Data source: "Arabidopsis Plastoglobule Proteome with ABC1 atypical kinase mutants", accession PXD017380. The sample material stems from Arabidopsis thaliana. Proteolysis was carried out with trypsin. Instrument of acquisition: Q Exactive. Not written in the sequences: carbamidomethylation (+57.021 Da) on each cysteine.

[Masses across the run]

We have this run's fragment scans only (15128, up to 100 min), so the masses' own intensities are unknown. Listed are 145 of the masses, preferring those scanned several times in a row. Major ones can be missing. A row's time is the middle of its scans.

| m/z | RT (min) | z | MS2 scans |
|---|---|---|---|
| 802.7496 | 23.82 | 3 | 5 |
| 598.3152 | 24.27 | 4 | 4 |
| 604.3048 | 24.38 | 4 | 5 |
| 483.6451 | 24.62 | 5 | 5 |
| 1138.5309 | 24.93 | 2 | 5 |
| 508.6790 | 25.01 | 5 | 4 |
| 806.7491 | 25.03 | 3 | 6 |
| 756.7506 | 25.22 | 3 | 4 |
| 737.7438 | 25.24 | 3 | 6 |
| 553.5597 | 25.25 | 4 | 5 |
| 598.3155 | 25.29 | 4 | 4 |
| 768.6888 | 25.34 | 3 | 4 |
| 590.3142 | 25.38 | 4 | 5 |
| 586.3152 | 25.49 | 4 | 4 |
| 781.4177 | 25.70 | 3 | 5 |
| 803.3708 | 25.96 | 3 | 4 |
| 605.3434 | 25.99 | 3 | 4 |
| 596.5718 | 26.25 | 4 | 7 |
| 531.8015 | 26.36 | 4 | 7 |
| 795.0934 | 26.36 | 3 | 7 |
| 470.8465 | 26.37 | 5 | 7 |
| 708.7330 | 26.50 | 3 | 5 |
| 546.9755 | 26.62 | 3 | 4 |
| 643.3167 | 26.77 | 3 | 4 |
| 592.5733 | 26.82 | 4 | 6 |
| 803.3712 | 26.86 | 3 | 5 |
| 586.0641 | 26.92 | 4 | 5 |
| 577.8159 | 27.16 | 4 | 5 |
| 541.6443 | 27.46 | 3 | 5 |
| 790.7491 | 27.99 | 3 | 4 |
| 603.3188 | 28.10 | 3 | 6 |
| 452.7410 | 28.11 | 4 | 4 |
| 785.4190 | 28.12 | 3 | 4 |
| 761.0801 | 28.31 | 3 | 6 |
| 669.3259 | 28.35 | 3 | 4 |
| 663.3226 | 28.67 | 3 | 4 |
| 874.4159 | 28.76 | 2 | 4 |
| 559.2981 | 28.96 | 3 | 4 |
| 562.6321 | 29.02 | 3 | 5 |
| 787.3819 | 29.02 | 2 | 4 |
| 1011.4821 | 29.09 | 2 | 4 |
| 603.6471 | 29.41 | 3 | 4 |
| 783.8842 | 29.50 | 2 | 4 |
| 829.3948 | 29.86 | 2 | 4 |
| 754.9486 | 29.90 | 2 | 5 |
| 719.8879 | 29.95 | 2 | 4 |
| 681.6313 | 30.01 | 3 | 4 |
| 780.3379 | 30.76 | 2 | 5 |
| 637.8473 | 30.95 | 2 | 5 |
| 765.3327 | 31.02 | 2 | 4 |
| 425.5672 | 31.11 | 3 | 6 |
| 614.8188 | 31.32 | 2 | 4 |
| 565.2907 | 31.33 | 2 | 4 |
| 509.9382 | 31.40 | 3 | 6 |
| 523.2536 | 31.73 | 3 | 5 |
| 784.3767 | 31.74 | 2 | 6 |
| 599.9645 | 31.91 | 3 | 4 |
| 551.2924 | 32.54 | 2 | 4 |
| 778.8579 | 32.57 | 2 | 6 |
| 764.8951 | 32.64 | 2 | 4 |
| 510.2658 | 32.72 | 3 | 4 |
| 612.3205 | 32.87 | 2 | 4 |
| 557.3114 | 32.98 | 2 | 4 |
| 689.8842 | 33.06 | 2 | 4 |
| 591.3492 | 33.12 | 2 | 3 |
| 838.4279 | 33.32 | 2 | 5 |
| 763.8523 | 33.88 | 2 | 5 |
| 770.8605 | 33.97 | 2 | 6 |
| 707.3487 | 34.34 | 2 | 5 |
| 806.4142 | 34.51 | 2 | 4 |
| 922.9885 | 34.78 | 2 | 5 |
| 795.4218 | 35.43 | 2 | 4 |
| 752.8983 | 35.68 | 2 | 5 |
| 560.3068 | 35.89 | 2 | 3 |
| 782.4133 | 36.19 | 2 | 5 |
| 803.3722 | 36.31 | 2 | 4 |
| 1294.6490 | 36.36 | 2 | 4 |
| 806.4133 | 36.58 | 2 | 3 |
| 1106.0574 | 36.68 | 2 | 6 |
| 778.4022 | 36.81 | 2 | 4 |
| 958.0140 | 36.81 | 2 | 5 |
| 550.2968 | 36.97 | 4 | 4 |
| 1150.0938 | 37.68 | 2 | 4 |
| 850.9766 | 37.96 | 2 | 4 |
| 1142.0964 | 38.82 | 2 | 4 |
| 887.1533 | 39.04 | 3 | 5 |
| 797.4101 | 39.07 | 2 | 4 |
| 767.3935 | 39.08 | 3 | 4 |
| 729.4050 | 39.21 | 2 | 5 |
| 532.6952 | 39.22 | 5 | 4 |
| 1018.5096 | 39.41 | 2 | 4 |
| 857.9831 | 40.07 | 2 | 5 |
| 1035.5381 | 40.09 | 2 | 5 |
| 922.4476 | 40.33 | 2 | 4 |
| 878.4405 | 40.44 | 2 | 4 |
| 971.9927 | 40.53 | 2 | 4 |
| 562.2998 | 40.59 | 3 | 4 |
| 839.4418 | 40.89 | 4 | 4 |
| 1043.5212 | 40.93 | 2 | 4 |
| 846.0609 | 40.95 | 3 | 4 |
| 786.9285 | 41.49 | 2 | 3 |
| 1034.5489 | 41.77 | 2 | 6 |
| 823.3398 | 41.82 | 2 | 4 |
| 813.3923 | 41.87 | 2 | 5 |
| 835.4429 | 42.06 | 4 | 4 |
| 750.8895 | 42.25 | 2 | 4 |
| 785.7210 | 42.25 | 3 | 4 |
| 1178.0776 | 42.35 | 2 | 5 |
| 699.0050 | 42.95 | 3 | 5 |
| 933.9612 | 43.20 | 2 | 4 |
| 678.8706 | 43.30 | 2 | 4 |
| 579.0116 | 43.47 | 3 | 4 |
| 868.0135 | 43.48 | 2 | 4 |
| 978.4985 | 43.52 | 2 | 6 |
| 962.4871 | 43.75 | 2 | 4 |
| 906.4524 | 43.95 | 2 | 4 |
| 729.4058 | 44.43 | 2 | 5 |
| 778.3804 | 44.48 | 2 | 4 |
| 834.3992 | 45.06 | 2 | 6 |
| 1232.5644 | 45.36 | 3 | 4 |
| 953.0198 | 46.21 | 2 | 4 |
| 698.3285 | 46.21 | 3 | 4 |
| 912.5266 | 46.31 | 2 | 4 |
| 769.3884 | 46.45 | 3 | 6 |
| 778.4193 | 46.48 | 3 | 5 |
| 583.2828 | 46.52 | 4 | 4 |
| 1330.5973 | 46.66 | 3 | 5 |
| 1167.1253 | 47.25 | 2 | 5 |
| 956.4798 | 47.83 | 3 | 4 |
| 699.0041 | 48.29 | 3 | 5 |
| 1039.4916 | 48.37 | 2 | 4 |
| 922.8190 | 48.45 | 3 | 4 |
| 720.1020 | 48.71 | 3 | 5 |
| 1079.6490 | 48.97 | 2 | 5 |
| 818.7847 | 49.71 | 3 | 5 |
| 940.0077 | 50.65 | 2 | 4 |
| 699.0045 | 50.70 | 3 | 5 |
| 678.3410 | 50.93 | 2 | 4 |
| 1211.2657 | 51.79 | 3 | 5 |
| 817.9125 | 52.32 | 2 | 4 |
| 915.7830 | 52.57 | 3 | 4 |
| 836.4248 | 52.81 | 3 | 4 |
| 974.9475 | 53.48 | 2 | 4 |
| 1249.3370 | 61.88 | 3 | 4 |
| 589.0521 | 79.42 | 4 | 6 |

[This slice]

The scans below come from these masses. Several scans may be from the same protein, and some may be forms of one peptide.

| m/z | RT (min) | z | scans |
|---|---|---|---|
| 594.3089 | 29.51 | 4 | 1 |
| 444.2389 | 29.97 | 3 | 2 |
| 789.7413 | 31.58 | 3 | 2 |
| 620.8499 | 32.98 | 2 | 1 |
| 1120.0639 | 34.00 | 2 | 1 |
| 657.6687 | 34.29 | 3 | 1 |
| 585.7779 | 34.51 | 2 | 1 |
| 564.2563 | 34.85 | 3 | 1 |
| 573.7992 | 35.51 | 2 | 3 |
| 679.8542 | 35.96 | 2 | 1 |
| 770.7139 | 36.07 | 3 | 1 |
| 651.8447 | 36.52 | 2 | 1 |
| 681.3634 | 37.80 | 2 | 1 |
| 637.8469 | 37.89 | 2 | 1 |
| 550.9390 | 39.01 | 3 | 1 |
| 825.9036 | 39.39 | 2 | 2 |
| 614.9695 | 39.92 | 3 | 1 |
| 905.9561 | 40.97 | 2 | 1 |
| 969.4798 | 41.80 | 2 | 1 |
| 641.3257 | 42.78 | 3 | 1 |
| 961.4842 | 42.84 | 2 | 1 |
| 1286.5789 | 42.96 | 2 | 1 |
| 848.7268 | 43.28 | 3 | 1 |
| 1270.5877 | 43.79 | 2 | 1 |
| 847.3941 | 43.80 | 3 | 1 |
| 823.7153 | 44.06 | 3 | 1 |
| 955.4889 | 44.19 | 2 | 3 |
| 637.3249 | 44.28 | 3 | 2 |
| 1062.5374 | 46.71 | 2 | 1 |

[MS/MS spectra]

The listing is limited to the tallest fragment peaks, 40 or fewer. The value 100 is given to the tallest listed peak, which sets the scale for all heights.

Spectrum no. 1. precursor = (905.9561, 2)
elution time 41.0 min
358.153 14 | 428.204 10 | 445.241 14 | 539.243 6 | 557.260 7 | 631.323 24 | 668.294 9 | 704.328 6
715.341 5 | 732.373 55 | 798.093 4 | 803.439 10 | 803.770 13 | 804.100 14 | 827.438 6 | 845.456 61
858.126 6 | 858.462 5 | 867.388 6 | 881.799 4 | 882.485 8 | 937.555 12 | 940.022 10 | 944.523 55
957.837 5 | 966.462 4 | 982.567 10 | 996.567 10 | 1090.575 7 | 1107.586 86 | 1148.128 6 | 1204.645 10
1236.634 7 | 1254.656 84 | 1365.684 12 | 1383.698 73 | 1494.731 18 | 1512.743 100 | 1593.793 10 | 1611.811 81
Best match: AQVEEFYVITWNSPK
Match probability: 99%
From: Photosystem I reaction center subunit II-1, chloroplastic (psaD1, Q9S7H1) (or a close relative)
Marked peaks: y_4 at 445.241, b_5-H2O at 539.243, b_5 at 557.260, y_5 at 631.323, b_6 at 704.328, y_6-NH3 at 715.341, y_6 at 732.373, y_7-H2O at 827.438, y_7 at 845.456, b_7 at 867.388, y_8 at 944.523, b_8 at 966.462, y_9 at 1107.586, y_10-H2O at 1236.634, y_10 at 1254.656, y_11-H2O at 1365.684, y_11 at 1383.698, y_12-H2O at 1494.731, y_12 at 1512.743, y_13-H2O at 1593.793, y_13 at 1611.811

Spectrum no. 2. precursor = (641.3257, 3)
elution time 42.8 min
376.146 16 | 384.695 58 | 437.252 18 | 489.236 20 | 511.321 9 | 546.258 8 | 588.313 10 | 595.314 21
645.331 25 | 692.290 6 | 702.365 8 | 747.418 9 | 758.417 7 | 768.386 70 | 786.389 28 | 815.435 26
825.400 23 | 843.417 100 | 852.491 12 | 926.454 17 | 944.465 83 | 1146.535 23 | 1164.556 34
Best match: VM(ox)ELVGLGYTGW(ox)FVYR
Match probability: 75%
Next best: anything else (confidence 25%)
From: Protein CURVATURE THYLAKOID 1A, chloroplastic (CURT1A, O04616), if the peptide is right
Marked peaks: b_3 at 376.146, y_3 at 437.252, b_4 at 489.236, b_5 at 588.313, b_6 at 645.331, b_7 at 758.417, y_5 at 786.389, b_8 at 815.435, y_6 at 843.417, y_7-H2O at 926.454, y_7 at 944.465, y_9-H2O at 1146.535, y_9 at 1164.556

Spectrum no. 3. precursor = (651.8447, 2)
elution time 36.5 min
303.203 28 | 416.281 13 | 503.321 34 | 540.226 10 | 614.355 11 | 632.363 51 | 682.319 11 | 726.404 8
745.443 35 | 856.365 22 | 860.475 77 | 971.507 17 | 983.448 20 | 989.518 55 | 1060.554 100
Best match: ELAEDIESLK(fo)K
Match probability: 80%
Next best: anything else (confidence 20%)
From: Protein CURVATURE THYLAKOID 1A, chloroplastic (CURT1A, O04616), if the peptide is right
Marked peaks: y_2 at 303.203, y_4 at 503.321, b_5-H2O at 540.226, y_5-H2O at 614.355, y_5 at 632.363, y_6 at 745.443, y_7 at 860.475, y_8-H2O at 971.507, y_8 at 989.518, y_9 at 1060.554

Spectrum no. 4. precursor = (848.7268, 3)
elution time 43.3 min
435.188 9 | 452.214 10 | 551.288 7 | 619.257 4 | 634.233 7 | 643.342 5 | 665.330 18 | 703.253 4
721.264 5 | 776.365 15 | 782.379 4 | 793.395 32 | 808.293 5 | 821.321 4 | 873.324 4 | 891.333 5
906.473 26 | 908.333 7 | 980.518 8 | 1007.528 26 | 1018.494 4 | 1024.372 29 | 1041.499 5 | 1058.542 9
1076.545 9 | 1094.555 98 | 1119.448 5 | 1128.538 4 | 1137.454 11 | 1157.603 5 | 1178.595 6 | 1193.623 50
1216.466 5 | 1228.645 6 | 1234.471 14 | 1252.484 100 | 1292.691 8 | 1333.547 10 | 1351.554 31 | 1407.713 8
Best match: ASGESSDSSTDLDVVSTIQNVW(kyn)DK
Match probability: 90%
From: Protein CURVATURE THYLAKOID 1C, chloroplastic (CURT1C, Q9M812)
Marked peaks: y_3-NH3 at 435.188, y_3 at 452.214, y_4 at 551.288, b_7 at 634.233, y_5 at 665.330, b_8-H2O at 703.253, b_8 at 721.264, y_6-NH3 at 776.365, y_6 at 793.395, b_9 at 808.293, b_10-H2O at 891.333, y_7 at 906.473, y_8 at 1007.528, b_11 at 1024.372, y_9-H2O at 1076.545, y_9 at 1094.555, b_12-H2O at 1119.448, b_12 at 1137.454, y_10 at 1193.623, b_13-H2O at 1234.471, b_13 at 1252.484, y_11 at 1292.691, b_14-H2O at 1333.547, b_14 at 1351.554, y_12 at 1407.713

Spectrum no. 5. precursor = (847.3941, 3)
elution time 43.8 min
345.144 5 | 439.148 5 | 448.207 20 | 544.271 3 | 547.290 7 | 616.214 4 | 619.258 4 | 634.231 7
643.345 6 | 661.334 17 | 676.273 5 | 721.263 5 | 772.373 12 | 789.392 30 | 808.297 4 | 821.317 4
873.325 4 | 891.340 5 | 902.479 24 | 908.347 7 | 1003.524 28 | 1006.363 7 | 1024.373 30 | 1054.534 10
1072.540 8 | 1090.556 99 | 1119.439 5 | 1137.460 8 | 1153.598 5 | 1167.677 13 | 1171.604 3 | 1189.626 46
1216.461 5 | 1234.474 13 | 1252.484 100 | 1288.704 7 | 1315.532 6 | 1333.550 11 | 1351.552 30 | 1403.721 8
Compared with scan 4, this peptide measures about 4.00 Da lighter. The peaks in common include scan 4's b_7, b_8, b_9, b_11, b_12, b_13 and b_14. Moved by the same mass: that scan's y_4 to 547.290, y_5 to 661.334, y_6 to 789.392, y_7 to 902.479, y_8 to 1003.524.
Best match: ASGESSDSSTDLDVVSTIQNVWDK
Match probability: 99%
From: Protein CURVATURE THYLAKOID 1C, chloroplastic (CURT1C, Q9M812)
Marked peaks: b_4 at 345.144, y_4 at 547.290, b_7 at 634.231, y_5 at 661.334, b_8 at 721.263, y_6 at 789.392, b_9 at 808.297, b_10-H2O at 891.340, y_7 at 902.479, y_8 at 1003.524, b_11-H2O at 1006.363, b_11 at 1024.373, y_9-H2O at 1072.540, y_9 at 1090.556, b_12-H2O at 1119.439, b_12 at 1137.460, y_10-H2O at 1171.604, y_10 at 1189.626, b_13-H2O at 1234.474, b_13 at 1252.484, y_11 at 1288.704, b_14-H2O at 1333.550, b_14 at 1351.552, y_12 at 1403.721

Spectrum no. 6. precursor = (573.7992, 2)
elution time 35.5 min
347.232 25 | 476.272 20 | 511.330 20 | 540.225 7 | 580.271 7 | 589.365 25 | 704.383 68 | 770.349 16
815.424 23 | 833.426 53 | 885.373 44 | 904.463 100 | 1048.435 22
Best match: ELAEDIESLK
Match probability: 99%
From: Protein CURVATURE THYLAKOID 1A, chloroplastic (CURT1A, O04616)
Marked peaks: y_3 at 347.232, y_4 at 476.272, y_6 at 704.383, y_7 at 833.426, y_8 at 904.463

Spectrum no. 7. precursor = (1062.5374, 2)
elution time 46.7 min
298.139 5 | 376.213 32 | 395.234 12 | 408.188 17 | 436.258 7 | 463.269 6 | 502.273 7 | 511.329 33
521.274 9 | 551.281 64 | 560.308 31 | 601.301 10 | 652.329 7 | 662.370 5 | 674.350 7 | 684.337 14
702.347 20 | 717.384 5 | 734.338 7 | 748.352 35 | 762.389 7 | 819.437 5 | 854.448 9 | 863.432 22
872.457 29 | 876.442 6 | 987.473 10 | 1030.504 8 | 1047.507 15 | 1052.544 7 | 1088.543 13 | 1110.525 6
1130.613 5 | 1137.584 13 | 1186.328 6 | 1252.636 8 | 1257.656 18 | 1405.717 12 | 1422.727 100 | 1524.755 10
Best match: EAPVGFTPPQLDPNTPSPIF
Match probability: 90%
From: Photosystem I reaction center subunit II-1, chloroplastic (psaD1, Q9S7H1) (or a close relative)
Marked peaks: b_3 at 298.139, internal PPQL at 436.258, internal PPQLD at 551.281, y_5 at 560.308, b_6 at 601.301, a_7 at 674.350, b_7-H2O at 684.337, b_7 at 702.347, y_8-H2O at 854.448, y_8 at 872.457, y_9 at 987.473, b_11 at 1137.584, b_12 at 1252.636, y_13-NH3 at 1405.717, y_13 at 1422.727

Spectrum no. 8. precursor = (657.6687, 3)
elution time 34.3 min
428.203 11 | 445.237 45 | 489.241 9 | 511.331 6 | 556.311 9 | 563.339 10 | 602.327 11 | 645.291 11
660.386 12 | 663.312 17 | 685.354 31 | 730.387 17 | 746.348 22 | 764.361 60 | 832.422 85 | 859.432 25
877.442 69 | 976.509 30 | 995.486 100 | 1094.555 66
Best match: KAQVEEFYVITW(diox)NSPK
Match probability: 90%
From: Photosystem I reaction center subunit II-1, chloroplastic (psaD1, Q9S7H1) (or a close relative)
Marked peaks: y_4 at 445.237, b_8-H2O^2 at 489.241, b_5 at 556.311, y_5 at 663.312, b_6 at 685.354, y_6-H2O at 746.348, y_6 at 764.361, b_7 at 832.422, y_7-H2O at 859.432, y_7 at 877.442, y_8 at 976.509, b_8 at 995.486, b_9 at 1094.555

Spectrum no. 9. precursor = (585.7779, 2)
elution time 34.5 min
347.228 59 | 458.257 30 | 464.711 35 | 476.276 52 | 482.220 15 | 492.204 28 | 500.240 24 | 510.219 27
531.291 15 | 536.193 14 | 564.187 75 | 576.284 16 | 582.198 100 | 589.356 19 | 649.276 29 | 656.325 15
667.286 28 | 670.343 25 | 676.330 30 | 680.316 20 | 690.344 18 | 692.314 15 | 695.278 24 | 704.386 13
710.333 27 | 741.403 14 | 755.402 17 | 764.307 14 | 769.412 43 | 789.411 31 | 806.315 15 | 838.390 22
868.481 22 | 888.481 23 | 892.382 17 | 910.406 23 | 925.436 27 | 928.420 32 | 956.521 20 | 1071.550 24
Relative to scan 6, the neutral mass is about 23.96 Da heavier. Recurring here: scan 6's y_3, y_4 and y_6. Shifted by that mass: that scan's y_8 to 928.420.
Best match: ELAEDIESLK, carrying an aluminium ion in place of three protons (+23.958 Da) at an undetermined site
Match probability: 90%
From: Protein CURVATURE THYLAKOID 1A, chloroplastic (CURT1A, O04616)
Marked peaks: y_3 at 347.228, y_4-H2O at 458.257, y_8^2 at 464.711, y_4 at 476.276, b_5-H2O at 564.187, b_5 at 582.198, y_5 at 589.356, a_6 at 667.286, b_6 at 695.278, y_6 at 704.386, b_7-H2O at 806.315, y_8-H2O at 910.406, y_8 at 928.420

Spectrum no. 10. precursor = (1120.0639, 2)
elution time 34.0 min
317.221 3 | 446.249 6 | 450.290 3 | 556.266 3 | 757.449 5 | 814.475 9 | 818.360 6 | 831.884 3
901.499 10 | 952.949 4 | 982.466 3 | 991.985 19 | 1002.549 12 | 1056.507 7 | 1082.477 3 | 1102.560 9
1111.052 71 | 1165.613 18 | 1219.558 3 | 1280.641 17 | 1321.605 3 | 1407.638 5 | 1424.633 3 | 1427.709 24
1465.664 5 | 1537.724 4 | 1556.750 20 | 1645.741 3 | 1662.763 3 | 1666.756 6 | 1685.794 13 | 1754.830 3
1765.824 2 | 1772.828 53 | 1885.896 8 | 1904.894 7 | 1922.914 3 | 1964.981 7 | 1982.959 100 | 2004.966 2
Best match: QKPISEEFDYTSGPTIEVAK
Match probability: 99%
From: Large ribosomal subunit protein uL18c (RPL18, Q9SX68)
Marked peaks: y_3 at 317.221, internal PISEE at 556.266, y_7 at 757.449, y_8 at 814.475, b_15-H2O^2 at 831.884, y_9 at 901.499, b_17-H2O^2 at 952.949, y_18^2 at 991.985, y_10 at 1002.549, b_9-H2O at 1056.507, prec-H2O^2 at 1111.052, y_11 at 1165.613, b_10-H2O at 1219.558, y_12 at 1280.641, b_11-NH3 at 1321.605, b_12-H2O at 1407.638, y_13 at 1427.709, b_13-NH3 at 1465.664, y_14 at 1556.750, b_15-H2O at 1662.763, y_15 at 1685.794, y_16-H2O at 1754.830, y_16 at 1772.828, y_17 at 1885.896, b_17-H2O at 1904.894, b_17 at 1922.914, y_18 at 1982.959, b_18-NH3 at 2004.966

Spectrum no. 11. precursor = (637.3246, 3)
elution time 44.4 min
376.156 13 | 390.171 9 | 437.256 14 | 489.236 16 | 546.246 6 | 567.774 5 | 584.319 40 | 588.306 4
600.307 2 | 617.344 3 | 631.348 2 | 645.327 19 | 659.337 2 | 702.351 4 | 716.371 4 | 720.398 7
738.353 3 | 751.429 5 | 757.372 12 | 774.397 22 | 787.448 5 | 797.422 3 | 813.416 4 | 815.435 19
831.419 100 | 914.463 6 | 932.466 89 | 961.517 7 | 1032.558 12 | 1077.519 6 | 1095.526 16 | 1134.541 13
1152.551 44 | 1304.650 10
Best match: VM(ox)ELVGLGYTGW(kyn)FVYR
Match probability: 90%
From: Protein CURVATURE THYLAKOID 1A, chloroplastic (CURT1A, O04616)
Marked peaks: b_3 at 376.156, internal M(ox)EL at 390.171, y_3 at 437.256, b_4 at 489.236, y_9-H2O^2 at 567.774, y_4 at 584.319, b_5 at 588.306, b_6 at 645.327, y_12-H2O^2 at 702.351, y_5-NH3 at 757.372, y_5 at 774.397, b_8-H2O at 797.422, b_8 at 815.435, y_6 at 831.419, y_7-H2O at 914.463, y_7 at 932.466, y_8-H2O at 1077.519, y_8 at 1095.526, y_9-H2O at 1134.541, y_9 at 1152.551, y_11-H2O at 1304.650

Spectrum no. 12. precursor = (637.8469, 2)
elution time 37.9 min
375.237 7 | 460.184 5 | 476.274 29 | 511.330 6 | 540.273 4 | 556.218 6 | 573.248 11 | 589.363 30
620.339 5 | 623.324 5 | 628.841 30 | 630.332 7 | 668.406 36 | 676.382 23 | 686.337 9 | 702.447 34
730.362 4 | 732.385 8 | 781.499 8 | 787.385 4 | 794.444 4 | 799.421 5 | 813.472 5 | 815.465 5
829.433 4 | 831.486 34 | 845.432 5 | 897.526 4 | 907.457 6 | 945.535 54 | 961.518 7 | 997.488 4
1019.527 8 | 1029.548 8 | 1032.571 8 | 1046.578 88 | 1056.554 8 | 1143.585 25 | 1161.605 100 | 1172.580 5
Best match: IDTNELITDLK
Match probability: 99%
From: Protein CURVATURE THYLAKOID 1A, chloroplastic (CURT1A, O04616)
Marked peaks: y_4 at 476.274, b_5-NH3 at 556.218, b_5 at 573.248, y_5 at 589.363, prec-H2O^2 at 628.841, b_6 at 686.337, y_6 at 702.447, b_7 at 799.421, y_7-H2O at 813.472, y_7 at 831.486, y_8 at 945.535, b_9-H2O at 997.488, y_9-NH3 at 1029.548, y_9 at 1046.578, y_10-H2O at 1143.585, y_10 at 1161.605

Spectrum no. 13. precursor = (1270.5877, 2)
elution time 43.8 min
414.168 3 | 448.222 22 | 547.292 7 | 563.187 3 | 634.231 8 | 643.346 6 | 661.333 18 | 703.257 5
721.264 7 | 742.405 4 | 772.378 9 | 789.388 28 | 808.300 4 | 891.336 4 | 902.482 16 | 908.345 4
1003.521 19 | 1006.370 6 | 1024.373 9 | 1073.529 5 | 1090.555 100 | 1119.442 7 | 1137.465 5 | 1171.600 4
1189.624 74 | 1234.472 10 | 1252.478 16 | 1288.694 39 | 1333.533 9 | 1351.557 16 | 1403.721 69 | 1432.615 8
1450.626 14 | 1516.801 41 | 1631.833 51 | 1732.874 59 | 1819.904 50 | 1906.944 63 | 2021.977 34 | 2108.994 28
The same neutral mass as scan 5, in a different charge state and at about the same time. Shared peaks include that scan's y_5, y_6, y_7, y_8, y_9, y_10, y_11 and y_12.
Best match: ASGESSDSSTDLDVVSTIQNVWDK
Match probability: 99%
From: Protein CURVATURE THYLAKOID 1C, chloroplastic (CURT1C, Q9M812)
Marked peaks: b_5-H2O at 414.168, y_3 at 448.222, y_4 at 547.292, b_7 at 634.231, y_5 at 661.333, b_8-H2O at 703.257, b_8 at 721.264, y_6 at 789.388, b_9 at 808.300, b_10-H2O at 891.336, y_7 at 902.482, y_8 at 1003.521, b_11-H2O at 1006.370, b_11 at 1024.373, y_9-NH3 at 1073.529, y_9 at 1090.555, b_12-H2O at 1119.442, b_12 at 1137.465, y_10-H2O at 1171.600, y_10 at 1189.624, b_13-H2O at 1234.472, b_13 at 1252.478, y_11 at 1288.694, b_14-H2O at 1333.533, b_14 at 1351.557, y_12 at 1403.721, b_15-H2O at 1432.615, b_15 at 1450.626, y_13 at 1516.801, y_14 at 1631.833, y_15 at 1732.874, y_16 at 1819.904, y_17 at 1906.944, y_18 at 2021.977, y_19 at 2108.994

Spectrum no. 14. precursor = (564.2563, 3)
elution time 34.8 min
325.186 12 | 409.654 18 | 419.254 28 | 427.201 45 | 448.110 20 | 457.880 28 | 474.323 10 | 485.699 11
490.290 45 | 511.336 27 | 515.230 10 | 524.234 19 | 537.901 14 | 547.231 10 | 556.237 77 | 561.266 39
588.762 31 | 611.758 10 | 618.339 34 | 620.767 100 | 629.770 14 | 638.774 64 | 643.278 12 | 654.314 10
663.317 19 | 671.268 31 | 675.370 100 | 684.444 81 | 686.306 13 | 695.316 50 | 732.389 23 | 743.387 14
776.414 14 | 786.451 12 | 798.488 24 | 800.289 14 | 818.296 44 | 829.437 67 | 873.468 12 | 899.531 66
Best match: EQIFEM(ox)PTGGAAIMR with an aluminium ion in place of three protons (+23.958 Da); the site is not settled
Match probability: 40%
Next best: anything else (confidence 60%)
From: Photosystem I reaction center subunit II-1, chloroplastic (psaD1, Q9S7H1) (or a close relative), if the peptide is right
Marked peaks: y_3 at 419.254, y_4 at 490.290, y_6 at 618.339, b_5 at 671.268, y_7 at 675.370, y_8 at 776.414, b_6-H2O at 800.289, b_6 at 818.296, y_9 at 873.468

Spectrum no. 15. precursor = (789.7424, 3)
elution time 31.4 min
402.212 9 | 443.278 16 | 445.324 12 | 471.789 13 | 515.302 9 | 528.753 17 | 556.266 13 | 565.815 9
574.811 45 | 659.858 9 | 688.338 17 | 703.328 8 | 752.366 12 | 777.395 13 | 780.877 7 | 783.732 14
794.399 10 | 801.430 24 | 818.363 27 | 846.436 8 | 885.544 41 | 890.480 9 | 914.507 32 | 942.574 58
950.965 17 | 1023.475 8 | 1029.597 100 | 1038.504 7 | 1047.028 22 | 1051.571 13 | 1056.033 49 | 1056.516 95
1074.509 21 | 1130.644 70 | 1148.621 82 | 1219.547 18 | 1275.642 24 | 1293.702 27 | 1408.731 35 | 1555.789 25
Relative to scan 10, this peptide measures about 128.09 Da heavier. Moved by the same mass: that scan's y_7 to 885.544 (y_8 here), y_8 to 942.574 (y_9 here), y_9 to 1029.597 (y_10 here), y_10 to 1130.644 (y_11 here), y_11 to 1293.702 (y_12 here).
Best match: QKPISEEFDYTSGPTIEVAKK
Match probability: 99%
From: Large ribosomal subunit protein uL18c (RPL18, Q9SX68)
Marked peaks: y_8^2 at 443.278, y_9^2 at 471.789, y_10^2 at 515.302, b_9-H2O^2 at 528.753, internal PISEE at 556.266, y_11^2 at 565.815, internal PISEEF at 703.328, prec-H2O^3 at 783.732, b_7-H2O at 794.399, y_8 at 885.544, y_9 at 942.574, y_17^2 at 950.965, y_10 at 1029.597, b_19-NH3^2 at 1038.504, b_19^2 at 1047.028, y_19^2 at 1056.033, b_9-H2O at 1056.516, b_9 at 1074.509, y_11 at 1130.644, b_10-H2O at 1219.547, y_12 at 1293.702, y_13 at 1408.731, y_14 at 1555.789

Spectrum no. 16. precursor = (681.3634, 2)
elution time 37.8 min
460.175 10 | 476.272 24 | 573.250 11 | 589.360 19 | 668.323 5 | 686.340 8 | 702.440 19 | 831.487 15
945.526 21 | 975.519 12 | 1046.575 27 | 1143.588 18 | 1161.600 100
Against scan 12, the neutral mass is about 87.03 Da heavier. Shared peaks include that scan's y_4, y_5, y_6, y_7, y_8, y_9 and y_10.
Best match: SIDTNELITDLK
Match probability: 99%
From: Protein CURVATURE THYLAKOID 1A, chloroplastic (CURT1A, O04616)
Marked peaks: y_4 at 476.272, y_5 at 589.360, y_6 at 702.440, y_7 at 831.487, y_8 at 945.526, y_9 at 1046.575, y_10-H2O at 1143.588, y_10 at 1161.600

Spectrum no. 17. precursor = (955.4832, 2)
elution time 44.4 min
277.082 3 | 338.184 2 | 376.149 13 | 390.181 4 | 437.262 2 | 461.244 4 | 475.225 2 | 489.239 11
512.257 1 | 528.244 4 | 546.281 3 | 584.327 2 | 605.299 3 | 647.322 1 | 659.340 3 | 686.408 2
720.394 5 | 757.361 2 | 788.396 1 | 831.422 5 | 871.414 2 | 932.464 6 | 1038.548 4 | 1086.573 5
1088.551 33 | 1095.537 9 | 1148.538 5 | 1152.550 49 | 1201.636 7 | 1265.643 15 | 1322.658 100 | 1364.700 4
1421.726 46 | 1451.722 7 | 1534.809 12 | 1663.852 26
The same neutral mass as scan 11, in a different charge state and at about the same time. Recurring here: scan 11's b_4, y_4, y_6, y_7, y_8 and y_9.
Best match: VM(ox)ELVGLGYTGW(kyn)FVYR
Match probability: 90%
From: Protein CURVATURE THYLAKOID 1A, chloroplastic (CURT1A, O04616)
Marked peaks: y_2 at 338.184, a_4 at 461.244, b_4 at 489.239, y_4 at 584.327, y_5-NH3 at 757.361, y_6 at 831.422, y_7 at 932.464, y_8 at 1095.537, y_9 at 1152.550, y_10 at 1265.643, y_11 at 1322.658, y_12 at 1421.726, y_13 at 1534.809, y_14 at 1663.852

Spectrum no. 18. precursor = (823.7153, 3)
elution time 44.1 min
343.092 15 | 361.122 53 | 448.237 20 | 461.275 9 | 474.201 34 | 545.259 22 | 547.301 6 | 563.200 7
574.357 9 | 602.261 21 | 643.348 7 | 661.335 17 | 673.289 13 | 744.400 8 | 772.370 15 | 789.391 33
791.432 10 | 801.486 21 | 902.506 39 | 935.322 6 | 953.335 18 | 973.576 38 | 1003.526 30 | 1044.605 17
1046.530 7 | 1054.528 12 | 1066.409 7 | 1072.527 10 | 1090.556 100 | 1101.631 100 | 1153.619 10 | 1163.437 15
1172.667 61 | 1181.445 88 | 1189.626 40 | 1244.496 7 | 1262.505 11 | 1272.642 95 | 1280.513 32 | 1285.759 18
Relative to scan 5, this peptide measures about 71.04 Da lighter. Recurring here: that scan's y_5, y_6, y_8, y_9 and y_10. Shifted by that mass: that scan's b_7 to 563.200 (b_6 here), b_11 to 953.335 (b_10 here), b_12 to 1066.409 (b_11 here), b_13 to 1181.445 (b_12 here), b_14 to 1280.513 (b_13 here).
Best match: SGESSDSSTDLDVVSTIQNVWDK
Match probability: 90%
From: Protein CURVATURE THYLAKOID 1C, chloroplastic (CURT1C, Q9M812)
Marked peaks: b_6 at 563.200, y_5 at 661.335, y_6-NH3 at 772.370, y_6 at 789.391, b_10-H2O at 935.322, b_10 at 953.335, y_8 at 1003.526, b_11 at 1066.409, y_9 at 1090.556, b_12-H2O at 1163.437, b_12 at 1181.445, y_10 at 1189.626, b_13-H2O at 1262.505, b_13 at 1280.513

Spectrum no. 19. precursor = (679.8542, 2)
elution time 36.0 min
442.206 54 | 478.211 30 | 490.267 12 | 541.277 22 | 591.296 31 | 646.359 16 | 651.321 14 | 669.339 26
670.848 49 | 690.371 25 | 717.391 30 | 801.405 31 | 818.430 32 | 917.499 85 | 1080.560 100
Best match: (fo)-HLYVQVIDDTK
Match probability: 90%
From: Large ribosomal subunit protein uL18c (RPL18, Q9SX68)
Marked peaks: b_3 at 442.206, y_4 at 478.211, internal YVQV at 490.267, b_4 at 541.277, y_5 at 591.296, b_5-H2O at 651.321, b_5 at 669.339, prec-H2O^2 at 670.848, y_6 at 690.371, y_7-NH3 at 801.405, y_7 at 818.430, y_8 at 917.499, y_9 at 1080.560

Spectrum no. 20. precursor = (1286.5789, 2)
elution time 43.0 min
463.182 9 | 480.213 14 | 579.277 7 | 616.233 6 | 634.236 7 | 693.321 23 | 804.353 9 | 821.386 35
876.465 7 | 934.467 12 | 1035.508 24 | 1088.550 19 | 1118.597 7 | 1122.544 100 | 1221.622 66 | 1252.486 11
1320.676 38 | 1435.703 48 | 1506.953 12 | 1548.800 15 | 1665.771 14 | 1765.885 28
Relative to scan 13, the neutral mass is about 31.98 Da heavier. Recurring here: that scan's b_7 and b_13. Moved by the same mass: that scan's y_3 to 480.213, y_4 to 579.277, y_5 to 693.321, y_6 to 821.386, y_7 to 934.467.
Best match: ASGESSDSSTDLDVVSTIQNVW(diox)DK
Match probability: 85%
Next best: anything else (confidence 15%)
From: Protein CURVATURE THYLAKOID 1C, chloroplastic (CURT1C, Q9M812)
Marked peaks: y_3-NH3 at 463.182, y_3 at 480.213, y_4 at 579.277, b_7 at 634.236, y_5 at 693.321, y_6-NH3 at 804.353, y_6 at 821.386, y_7 at 934.467, y_8 at 1035.508, y_9 at 1122.544, y_10 at 1221.622, b_13 at 1252.486, y_11 at 1320.676, y_12 at 1435.703, y_13 at 1548.800

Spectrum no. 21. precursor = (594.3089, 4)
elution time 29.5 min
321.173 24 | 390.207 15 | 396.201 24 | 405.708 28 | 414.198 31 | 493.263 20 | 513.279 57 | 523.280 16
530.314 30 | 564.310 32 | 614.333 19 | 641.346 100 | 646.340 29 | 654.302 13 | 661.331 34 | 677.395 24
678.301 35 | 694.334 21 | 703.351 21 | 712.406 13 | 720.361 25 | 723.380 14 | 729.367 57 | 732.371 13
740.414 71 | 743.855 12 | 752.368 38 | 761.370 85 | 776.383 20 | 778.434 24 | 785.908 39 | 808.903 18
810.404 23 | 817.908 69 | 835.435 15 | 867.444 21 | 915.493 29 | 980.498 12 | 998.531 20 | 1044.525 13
Best match: HLYVQVIDDTKM(ox)HTLASASTK
Match probability: 90%
From: Large ribosomal subunit protein uL18c (RPL18, Q9SX68)
Marked peaks: b_5^2 at 321.173, b_3-H2O at 396.201, y_5 at 493.263, b_4 at 513.279, b_5 at 641.346, y_12^2 at 646.340, y_7 at 677.395, b_6-NH3 at 723.380, y_14-CH4SO^2 at 729.367, b_6 at 740.414, y_14-H2O^2 at 752.368, y_14^2 at 761.370, y_8 at 778.434, y_15-CH4SO^2 at 785.908, y_15-H2O^2 at 808.903, y_15^2 at 817.908, y_16^2 at 867.444, y_9 at 915.493, y_10-CH4SO at 998.531, y_10-H2O at 1044.525

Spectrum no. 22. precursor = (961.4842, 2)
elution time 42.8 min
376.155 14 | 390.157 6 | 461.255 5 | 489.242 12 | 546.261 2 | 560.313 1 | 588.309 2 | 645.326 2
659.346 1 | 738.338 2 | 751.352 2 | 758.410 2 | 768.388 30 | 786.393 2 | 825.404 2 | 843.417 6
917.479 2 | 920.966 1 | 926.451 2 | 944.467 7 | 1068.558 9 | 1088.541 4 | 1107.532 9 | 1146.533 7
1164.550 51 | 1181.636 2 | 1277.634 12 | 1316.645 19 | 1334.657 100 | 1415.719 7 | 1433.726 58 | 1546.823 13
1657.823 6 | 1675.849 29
Relative to scan 11, the neutral mass is about 12.00 Da heavier. Shared peaks include that scan's b_3, b_4, b_5 and b_6. Moved by the same mass: scan 11's y_5 to 786.393, y_6 to 843.417, y_7 to 944.467, y_8 to 1107.532, y_9 to 1164.550.
Best match: VM(ox)ELVGLGYTGW(ox)FVYR
Match probability: 70%
Next best: anything else (confidence 30%)
From: Protein CURVATURE THYLAKOID 1A, chloroplastic (CURT1A, O04616), if the peptide is right
Marked peaks: b_3 at 376.155, b_4 at 489.242, a_5 at 560.313, b_5 at 588.309, b_6 at 645.326, b_7 at 758.410, y_5 at 786.393, y_6 at 843.417, y_7-H2O at 926.451, y_7 at 944.467, y_8 at 1107.532, y_9-H2O at 1146.533, y_9 at 1164.550, y_10 at 1277.634, y_11-H2O at 1316.645, y_11 at 1334.657, y_12-H2O at 1415.719, y_12 at 1433.726, y_13 at 1546.823, y_14-H2O at 1657.823, y_14 at 1675.849

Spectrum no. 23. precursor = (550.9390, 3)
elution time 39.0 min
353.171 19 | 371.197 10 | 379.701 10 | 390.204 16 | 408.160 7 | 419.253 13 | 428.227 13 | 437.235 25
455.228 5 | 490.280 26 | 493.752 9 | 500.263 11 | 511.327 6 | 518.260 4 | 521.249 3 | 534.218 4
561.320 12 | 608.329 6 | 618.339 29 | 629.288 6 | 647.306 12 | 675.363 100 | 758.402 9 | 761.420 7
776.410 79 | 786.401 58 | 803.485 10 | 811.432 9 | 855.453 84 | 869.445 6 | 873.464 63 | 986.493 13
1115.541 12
Best match: EQIFEMPTGGAAIMR
Match probability: 99%
From: Photosystem I reaction center subunit II-1, chloroplastic (psaD1, Q9S7H1) (or a close relative)
Marked peaks: b_3 at 371.197, y_8-H2O^2 at 379.701, internal IFE at 390.204, internal FEM at 408.160, y_9-H2O^2 at 428.227, y_9^2 at 437.235, internal PTGGAA at 455.228, y_4 at 490.280, y_10-H2O^2 at 493.752, b_4 at 518.260, y_5 at 561.320, y_6 at 618.339, b_5-H2O at 629.288, b_5 at 647.306, y_7 at 675.363, y_8-H2O at 758.402, y_8 at 776.410, y_9-H2O at 855.453, y_9 at 873.464, y_10-H2O at 986.493, y_11-H2O at 1115.541

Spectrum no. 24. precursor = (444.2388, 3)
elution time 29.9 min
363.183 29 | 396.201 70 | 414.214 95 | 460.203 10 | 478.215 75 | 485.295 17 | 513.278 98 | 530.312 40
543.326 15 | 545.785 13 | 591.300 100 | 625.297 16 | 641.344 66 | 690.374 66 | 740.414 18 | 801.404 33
Compared with scan 19, the neutral mass is about 28.00 Da lighter. The peaks in common include that scan's y_4, y_5 and y_6. Moved by the same mass: scan 19's b_3 to 414.214, b_4 to 513.278, b_5 to 641.344.
Best match: HLYVQVIDDTK
Match probability: 99%
From: Large ribosomal subunit protein uL18c (RPL18, Q9SX68)
Marked peaks: y_3 at 363.183, b_3-H2O at 396.201, b_3 at 414.214, y_4-H2O at 460.203, y_4 at 478.215, b_4 at 513.278, y_5 at 591.300, b_5 at 641.344, y_6 at 690.374, b_6 at 740.414, y_7-NH3 at 801.404

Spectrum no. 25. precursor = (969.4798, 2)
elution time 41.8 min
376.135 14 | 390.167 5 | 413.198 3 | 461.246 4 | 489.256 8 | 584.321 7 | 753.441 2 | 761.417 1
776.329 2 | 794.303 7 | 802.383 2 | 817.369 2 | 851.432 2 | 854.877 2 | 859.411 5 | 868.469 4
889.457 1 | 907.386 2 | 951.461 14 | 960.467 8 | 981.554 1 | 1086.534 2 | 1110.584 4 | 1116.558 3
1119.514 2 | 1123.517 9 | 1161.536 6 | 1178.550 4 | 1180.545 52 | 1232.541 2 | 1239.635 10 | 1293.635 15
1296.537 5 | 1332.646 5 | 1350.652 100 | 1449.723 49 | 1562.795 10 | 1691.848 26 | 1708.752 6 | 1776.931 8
Against scan 11, this peptide measures about 27.99 Da heavier. The peaks in common include scan 11's y_4. Moved by the same mass: scan 11's y_5 to 802.383, y_6 to 859.411, y_7 to 960.467, y_8 to 1123.517, y_9 to 1180.545.
Best match: VM(ox)ELVGLGYTGW(diox)FVYR
Match probability: 90%
From: Protein CURVATURE THYLAKOID 1A, chloroplastic (CURT1A, O04616)
Marked peaks: y_4 at 584.321, y_5 at 802.383, y_6 at 859.411, y_7 at 960.467, y_8 at 1123.517, y_9 at 1180.545, y_10 at 1293.635, y_11-H2O at 1332.646, y_11 at 1350.652, y_12 at 1449.723, y_13 at 1562.795, y_14 at 1691.848

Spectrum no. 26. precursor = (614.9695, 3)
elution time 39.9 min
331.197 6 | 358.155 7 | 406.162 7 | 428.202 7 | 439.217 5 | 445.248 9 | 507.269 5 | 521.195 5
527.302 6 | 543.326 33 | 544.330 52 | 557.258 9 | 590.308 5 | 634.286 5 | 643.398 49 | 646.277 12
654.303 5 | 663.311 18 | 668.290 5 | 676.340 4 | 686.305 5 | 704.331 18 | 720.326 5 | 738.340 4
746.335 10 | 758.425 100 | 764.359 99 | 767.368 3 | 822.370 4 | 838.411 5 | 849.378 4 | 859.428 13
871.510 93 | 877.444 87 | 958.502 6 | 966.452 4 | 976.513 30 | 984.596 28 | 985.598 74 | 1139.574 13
Compared with scan 1, the neutral mass is about 31.99 Da heavier. Shared peaks include scan 1's b_5, b_6 and b_8. Shifted by that mass: scan 1's y_5 to 663.311, y_6 to 764.359, y_7 to 877.444, y_8 to 976.513, y_9 to 1139.574.
Best match: AQVEEFYVITW(diox)NSPK
Match probability: 90%
From: Photosystem I reaction center subunit II-1, chloroplastic (psaD1, Q9S7H1) (or a close relative)
Marked peaks: y_3 at 331.197, internal EEF at 406.162, b_5 at 557.258, y_5 at 663.311, b_6 at 704.331, y_6 at 764.359, b_7-H2O at 849.378, y_7-H2O at 859.428, y_7 at 877.444, y_8-H2O at 958.502, b_8 at 966.452, y_8 at 976.513, y_9 at 1139.574

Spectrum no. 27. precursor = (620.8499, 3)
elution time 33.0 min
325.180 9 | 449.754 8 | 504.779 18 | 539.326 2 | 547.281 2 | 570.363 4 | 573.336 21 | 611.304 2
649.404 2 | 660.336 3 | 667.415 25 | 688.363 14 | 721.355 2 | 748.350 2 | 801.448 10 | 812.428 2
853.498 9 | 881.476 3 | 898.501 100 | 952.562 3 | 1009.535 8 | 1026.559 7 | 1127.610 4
Best match: none found

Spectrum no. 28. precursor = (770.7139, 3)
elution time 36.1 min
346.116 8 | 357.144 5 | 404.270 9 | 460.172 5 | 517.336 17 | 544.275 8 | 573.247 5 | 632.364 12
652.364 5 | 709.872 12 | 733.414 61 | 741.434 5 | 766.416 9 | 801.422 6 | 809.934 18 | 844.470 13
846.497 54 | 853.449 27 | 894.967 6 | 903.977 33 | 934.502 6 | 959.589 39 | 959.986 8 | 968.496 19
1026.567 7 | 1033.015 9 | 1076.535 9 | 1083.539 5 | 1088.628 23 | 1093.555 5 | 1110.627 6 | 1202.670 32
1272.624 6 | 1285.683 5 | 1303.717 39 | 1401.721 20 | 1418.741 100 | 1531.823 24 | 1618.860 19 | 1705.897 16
Best match: ASSEETSSIDTNELITDLKEK
Match probability: 99%
From: Protein CURVATURE THYLAKOID 1A, chloroplastic (CURT1A, O04616)
Marked peaks: b_4-H2O at 357.144, internal DTNE at 460.172, y_4 at 517.336, y_5 at 632.364, y_11^2 at 652.364, y_12^2 at 709.872, y_6 at 733.414, y_13^2 at 766.416, y_14-NH3^2 at 801.422, y_14^2 at 809.934, y_7 at 846.497, y_15^2 at 853.449, y_16-H2O^2 at 894.967, y_16^2 at 903.977, y_8 at 959.589, y_17-NH3^2 at 959.986, y_17^2 at 968.496, y_18^2 at 1033.015, y_19^2 at 1076.535, y_9 at 1088.628, y_10 at 1202.670, y_11 at 1303.717, y_12-NH3 at 1401.721, y_12 at 1418.741, y_13 at 1531.823, y_14 at 1618.860, y_15 at 1705.897

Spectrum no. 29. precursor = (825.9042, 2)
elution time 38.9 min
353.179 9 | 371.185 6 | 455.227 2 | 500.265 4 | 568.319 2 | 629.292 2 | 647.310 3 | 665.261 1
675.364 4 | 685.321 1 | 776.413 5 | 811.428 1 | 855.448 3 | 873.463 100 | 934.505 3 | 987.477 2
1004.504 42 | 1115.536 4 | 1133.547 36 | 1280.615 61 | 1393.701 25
Same neutral mass as scan 23, in a different charge state and at about the same time. Recurring here: scan 23's b_5, y_7, y_8 and y_9.
Best match: EQIFEMPTGGAAIMR
Match probability: 99%
From: Photosystem I reaction center subunit II-1, chloroplastic (psaD1, Q9S7H1) (or a close relative)
Marked peaks: b_3-H2O at 353.179, internal PTGGAA at 455.227, b_5-H2O at 629.292, b_5 at 647.310, y_7 at 675.364, y_8 at 776.413, y_9-H2O at 855.448, y_9 at 873.463, y_10-NH3 at 987.477, y_10 at 1004.504, y_11-H2O at 1115.536, y_11 at 1133.547, y_12 at 1280.615, y_13 at 1393.701

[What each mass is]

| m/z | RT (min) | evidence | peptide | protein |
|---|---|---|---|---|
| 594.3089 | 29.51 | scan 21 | HLYVQVIDDTKM(ox)HTLASASTK | RPL18 |
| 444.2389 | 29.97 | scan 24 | HLYVQVIDDTK | RPL18 |
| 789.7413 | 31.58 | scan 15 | QKPISEEFDYTSGPTIEVAKK | RPL18 |
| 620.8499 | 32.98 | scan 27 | unassigned | - |
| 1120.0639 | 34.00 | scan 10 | QKPISEEFDYTSGPTIEVAK | RPL18 |
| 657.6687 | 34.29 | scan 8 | KAQVEEFYVITW(diox)NSPK | psaD1 (or a close relative) |
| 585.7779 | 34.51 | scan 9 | ELAEDIESLK plus an aluminium ion in place of three protons (+23.958 Da), site not determined | CURT1A |
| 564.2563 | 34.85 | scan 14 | EQIFEM(ox)PTGGAAIMR with an aluminium ion in place of three protons (+23.958 Da) (unlocalised) (only a guess) | psaD1 (or a close relative), if the peptide is right |
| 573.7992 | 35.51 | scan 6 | ELAEDIESLK | CURT1A |
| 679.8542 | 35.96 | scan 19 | (fo)-HLYVQVIDDTK | RPL18 |
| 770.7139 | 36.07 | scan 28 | ASSEETSSIDTNELITDLKEK | CURT1A |
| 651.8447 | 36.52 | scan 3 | ELAEDIESLK(fo)K (uncertain) | CURT1A, if the peptide is right |
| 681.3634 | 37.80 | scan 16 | SIDTNELITDLK | CURT1A |
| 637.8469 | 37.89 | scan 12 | IDTNELITDLK | CURT1A |
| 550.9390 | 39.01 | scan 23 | EQIFEMPTGGAAIMR | psaD1 (or a close relative) |
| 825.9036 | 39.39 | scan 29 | EQIFEMPTGGAAIMR | psaD1 (or a close relative) |
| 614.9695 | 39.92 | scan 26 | AQVEEFYVITW(diox)NSPK | psaD1 (or a close relative) |
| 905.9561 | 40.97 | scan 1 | AQVEEFYVITWNSPK | psaD1 (or a close relative) |
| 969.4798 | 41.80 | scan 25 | VM(ox)ELVGLGYTGW(diox)FVYR | CURT1A |
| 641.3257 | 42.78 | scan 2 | VM(ox)ELVGLGYTGW(ox)FVYR (uncertain) | CURT1A, if the peptide is right |
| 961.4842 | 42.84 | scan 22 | VM(ox)ELVGLGYTGW(ox)FVYR (uncertain) | CURT1A, if the peptide is right |
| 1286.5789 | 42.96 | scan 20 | ASGESSDSSTDLDVVSTIQNVW(diox)DK | CURT1C |
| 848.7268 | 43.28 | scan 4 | ASGESSDSSTDLDVVSTIQNVW(kyn)DK | CURT1C |
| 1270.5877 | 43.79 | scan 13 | ASGESSDSSTDLDVVSTIQNVWDK | CURT1C |
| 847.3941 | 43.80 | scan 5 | ASGESSDSSTDLDVVSTIQNVWDK | CURT1C |
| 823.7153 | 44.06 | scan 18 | SGESSDSSTDLDVVSTIQNVWDK | CURT1C |
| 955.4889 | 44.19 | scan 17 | VM(ox)ELVGLGYTGW(kyn)FVYR | CURT1A |
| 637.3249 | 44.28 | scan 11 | VM(ox)ELVGLGYTGW(kyn)FVYR | CURT1A |
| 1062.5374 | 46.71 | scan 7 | EAPVGFTPPQLDPNTPSPIF | psaD1 (or a close relative) |

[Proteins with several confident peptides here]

- Scans 1, 7, 8, 23, 26 and 29: 4 peptides of Photosystem I reaction center subunit II-1, chloroplastic (psaD1, Q9S7H1). These scans cover residues 62-81 and 91-121 of its 208 residues. Each could also come from a close relative. Scan 14 may belong here too.
- Scans 4, 5, 13, 18 and 20: 2 peptides of Protein CURVATURE THYLAKOID 1C, chloroplastic (CURT1C, Q9M812). These scans cover residues 56-79 of its 156 residues.
- Scans 6, 9, 11, 12, 16, 17, 25 and 28: 5 peptides of Protein CURVATURE THYLAKOID 1A, chloroplastic (CURT1A, O04616). These scans cover residues 63-83, 123-138 and 148-157 of its 164 residues. Scans 2, 3 and 22 may belong here too.
- Scans 10, 15, 19, 21 and 24: 4 peptides of Large ribosomal subunit protein uL18c (RPL18, Q9SX68). These scans cover residues 85-126 of its 170 residues.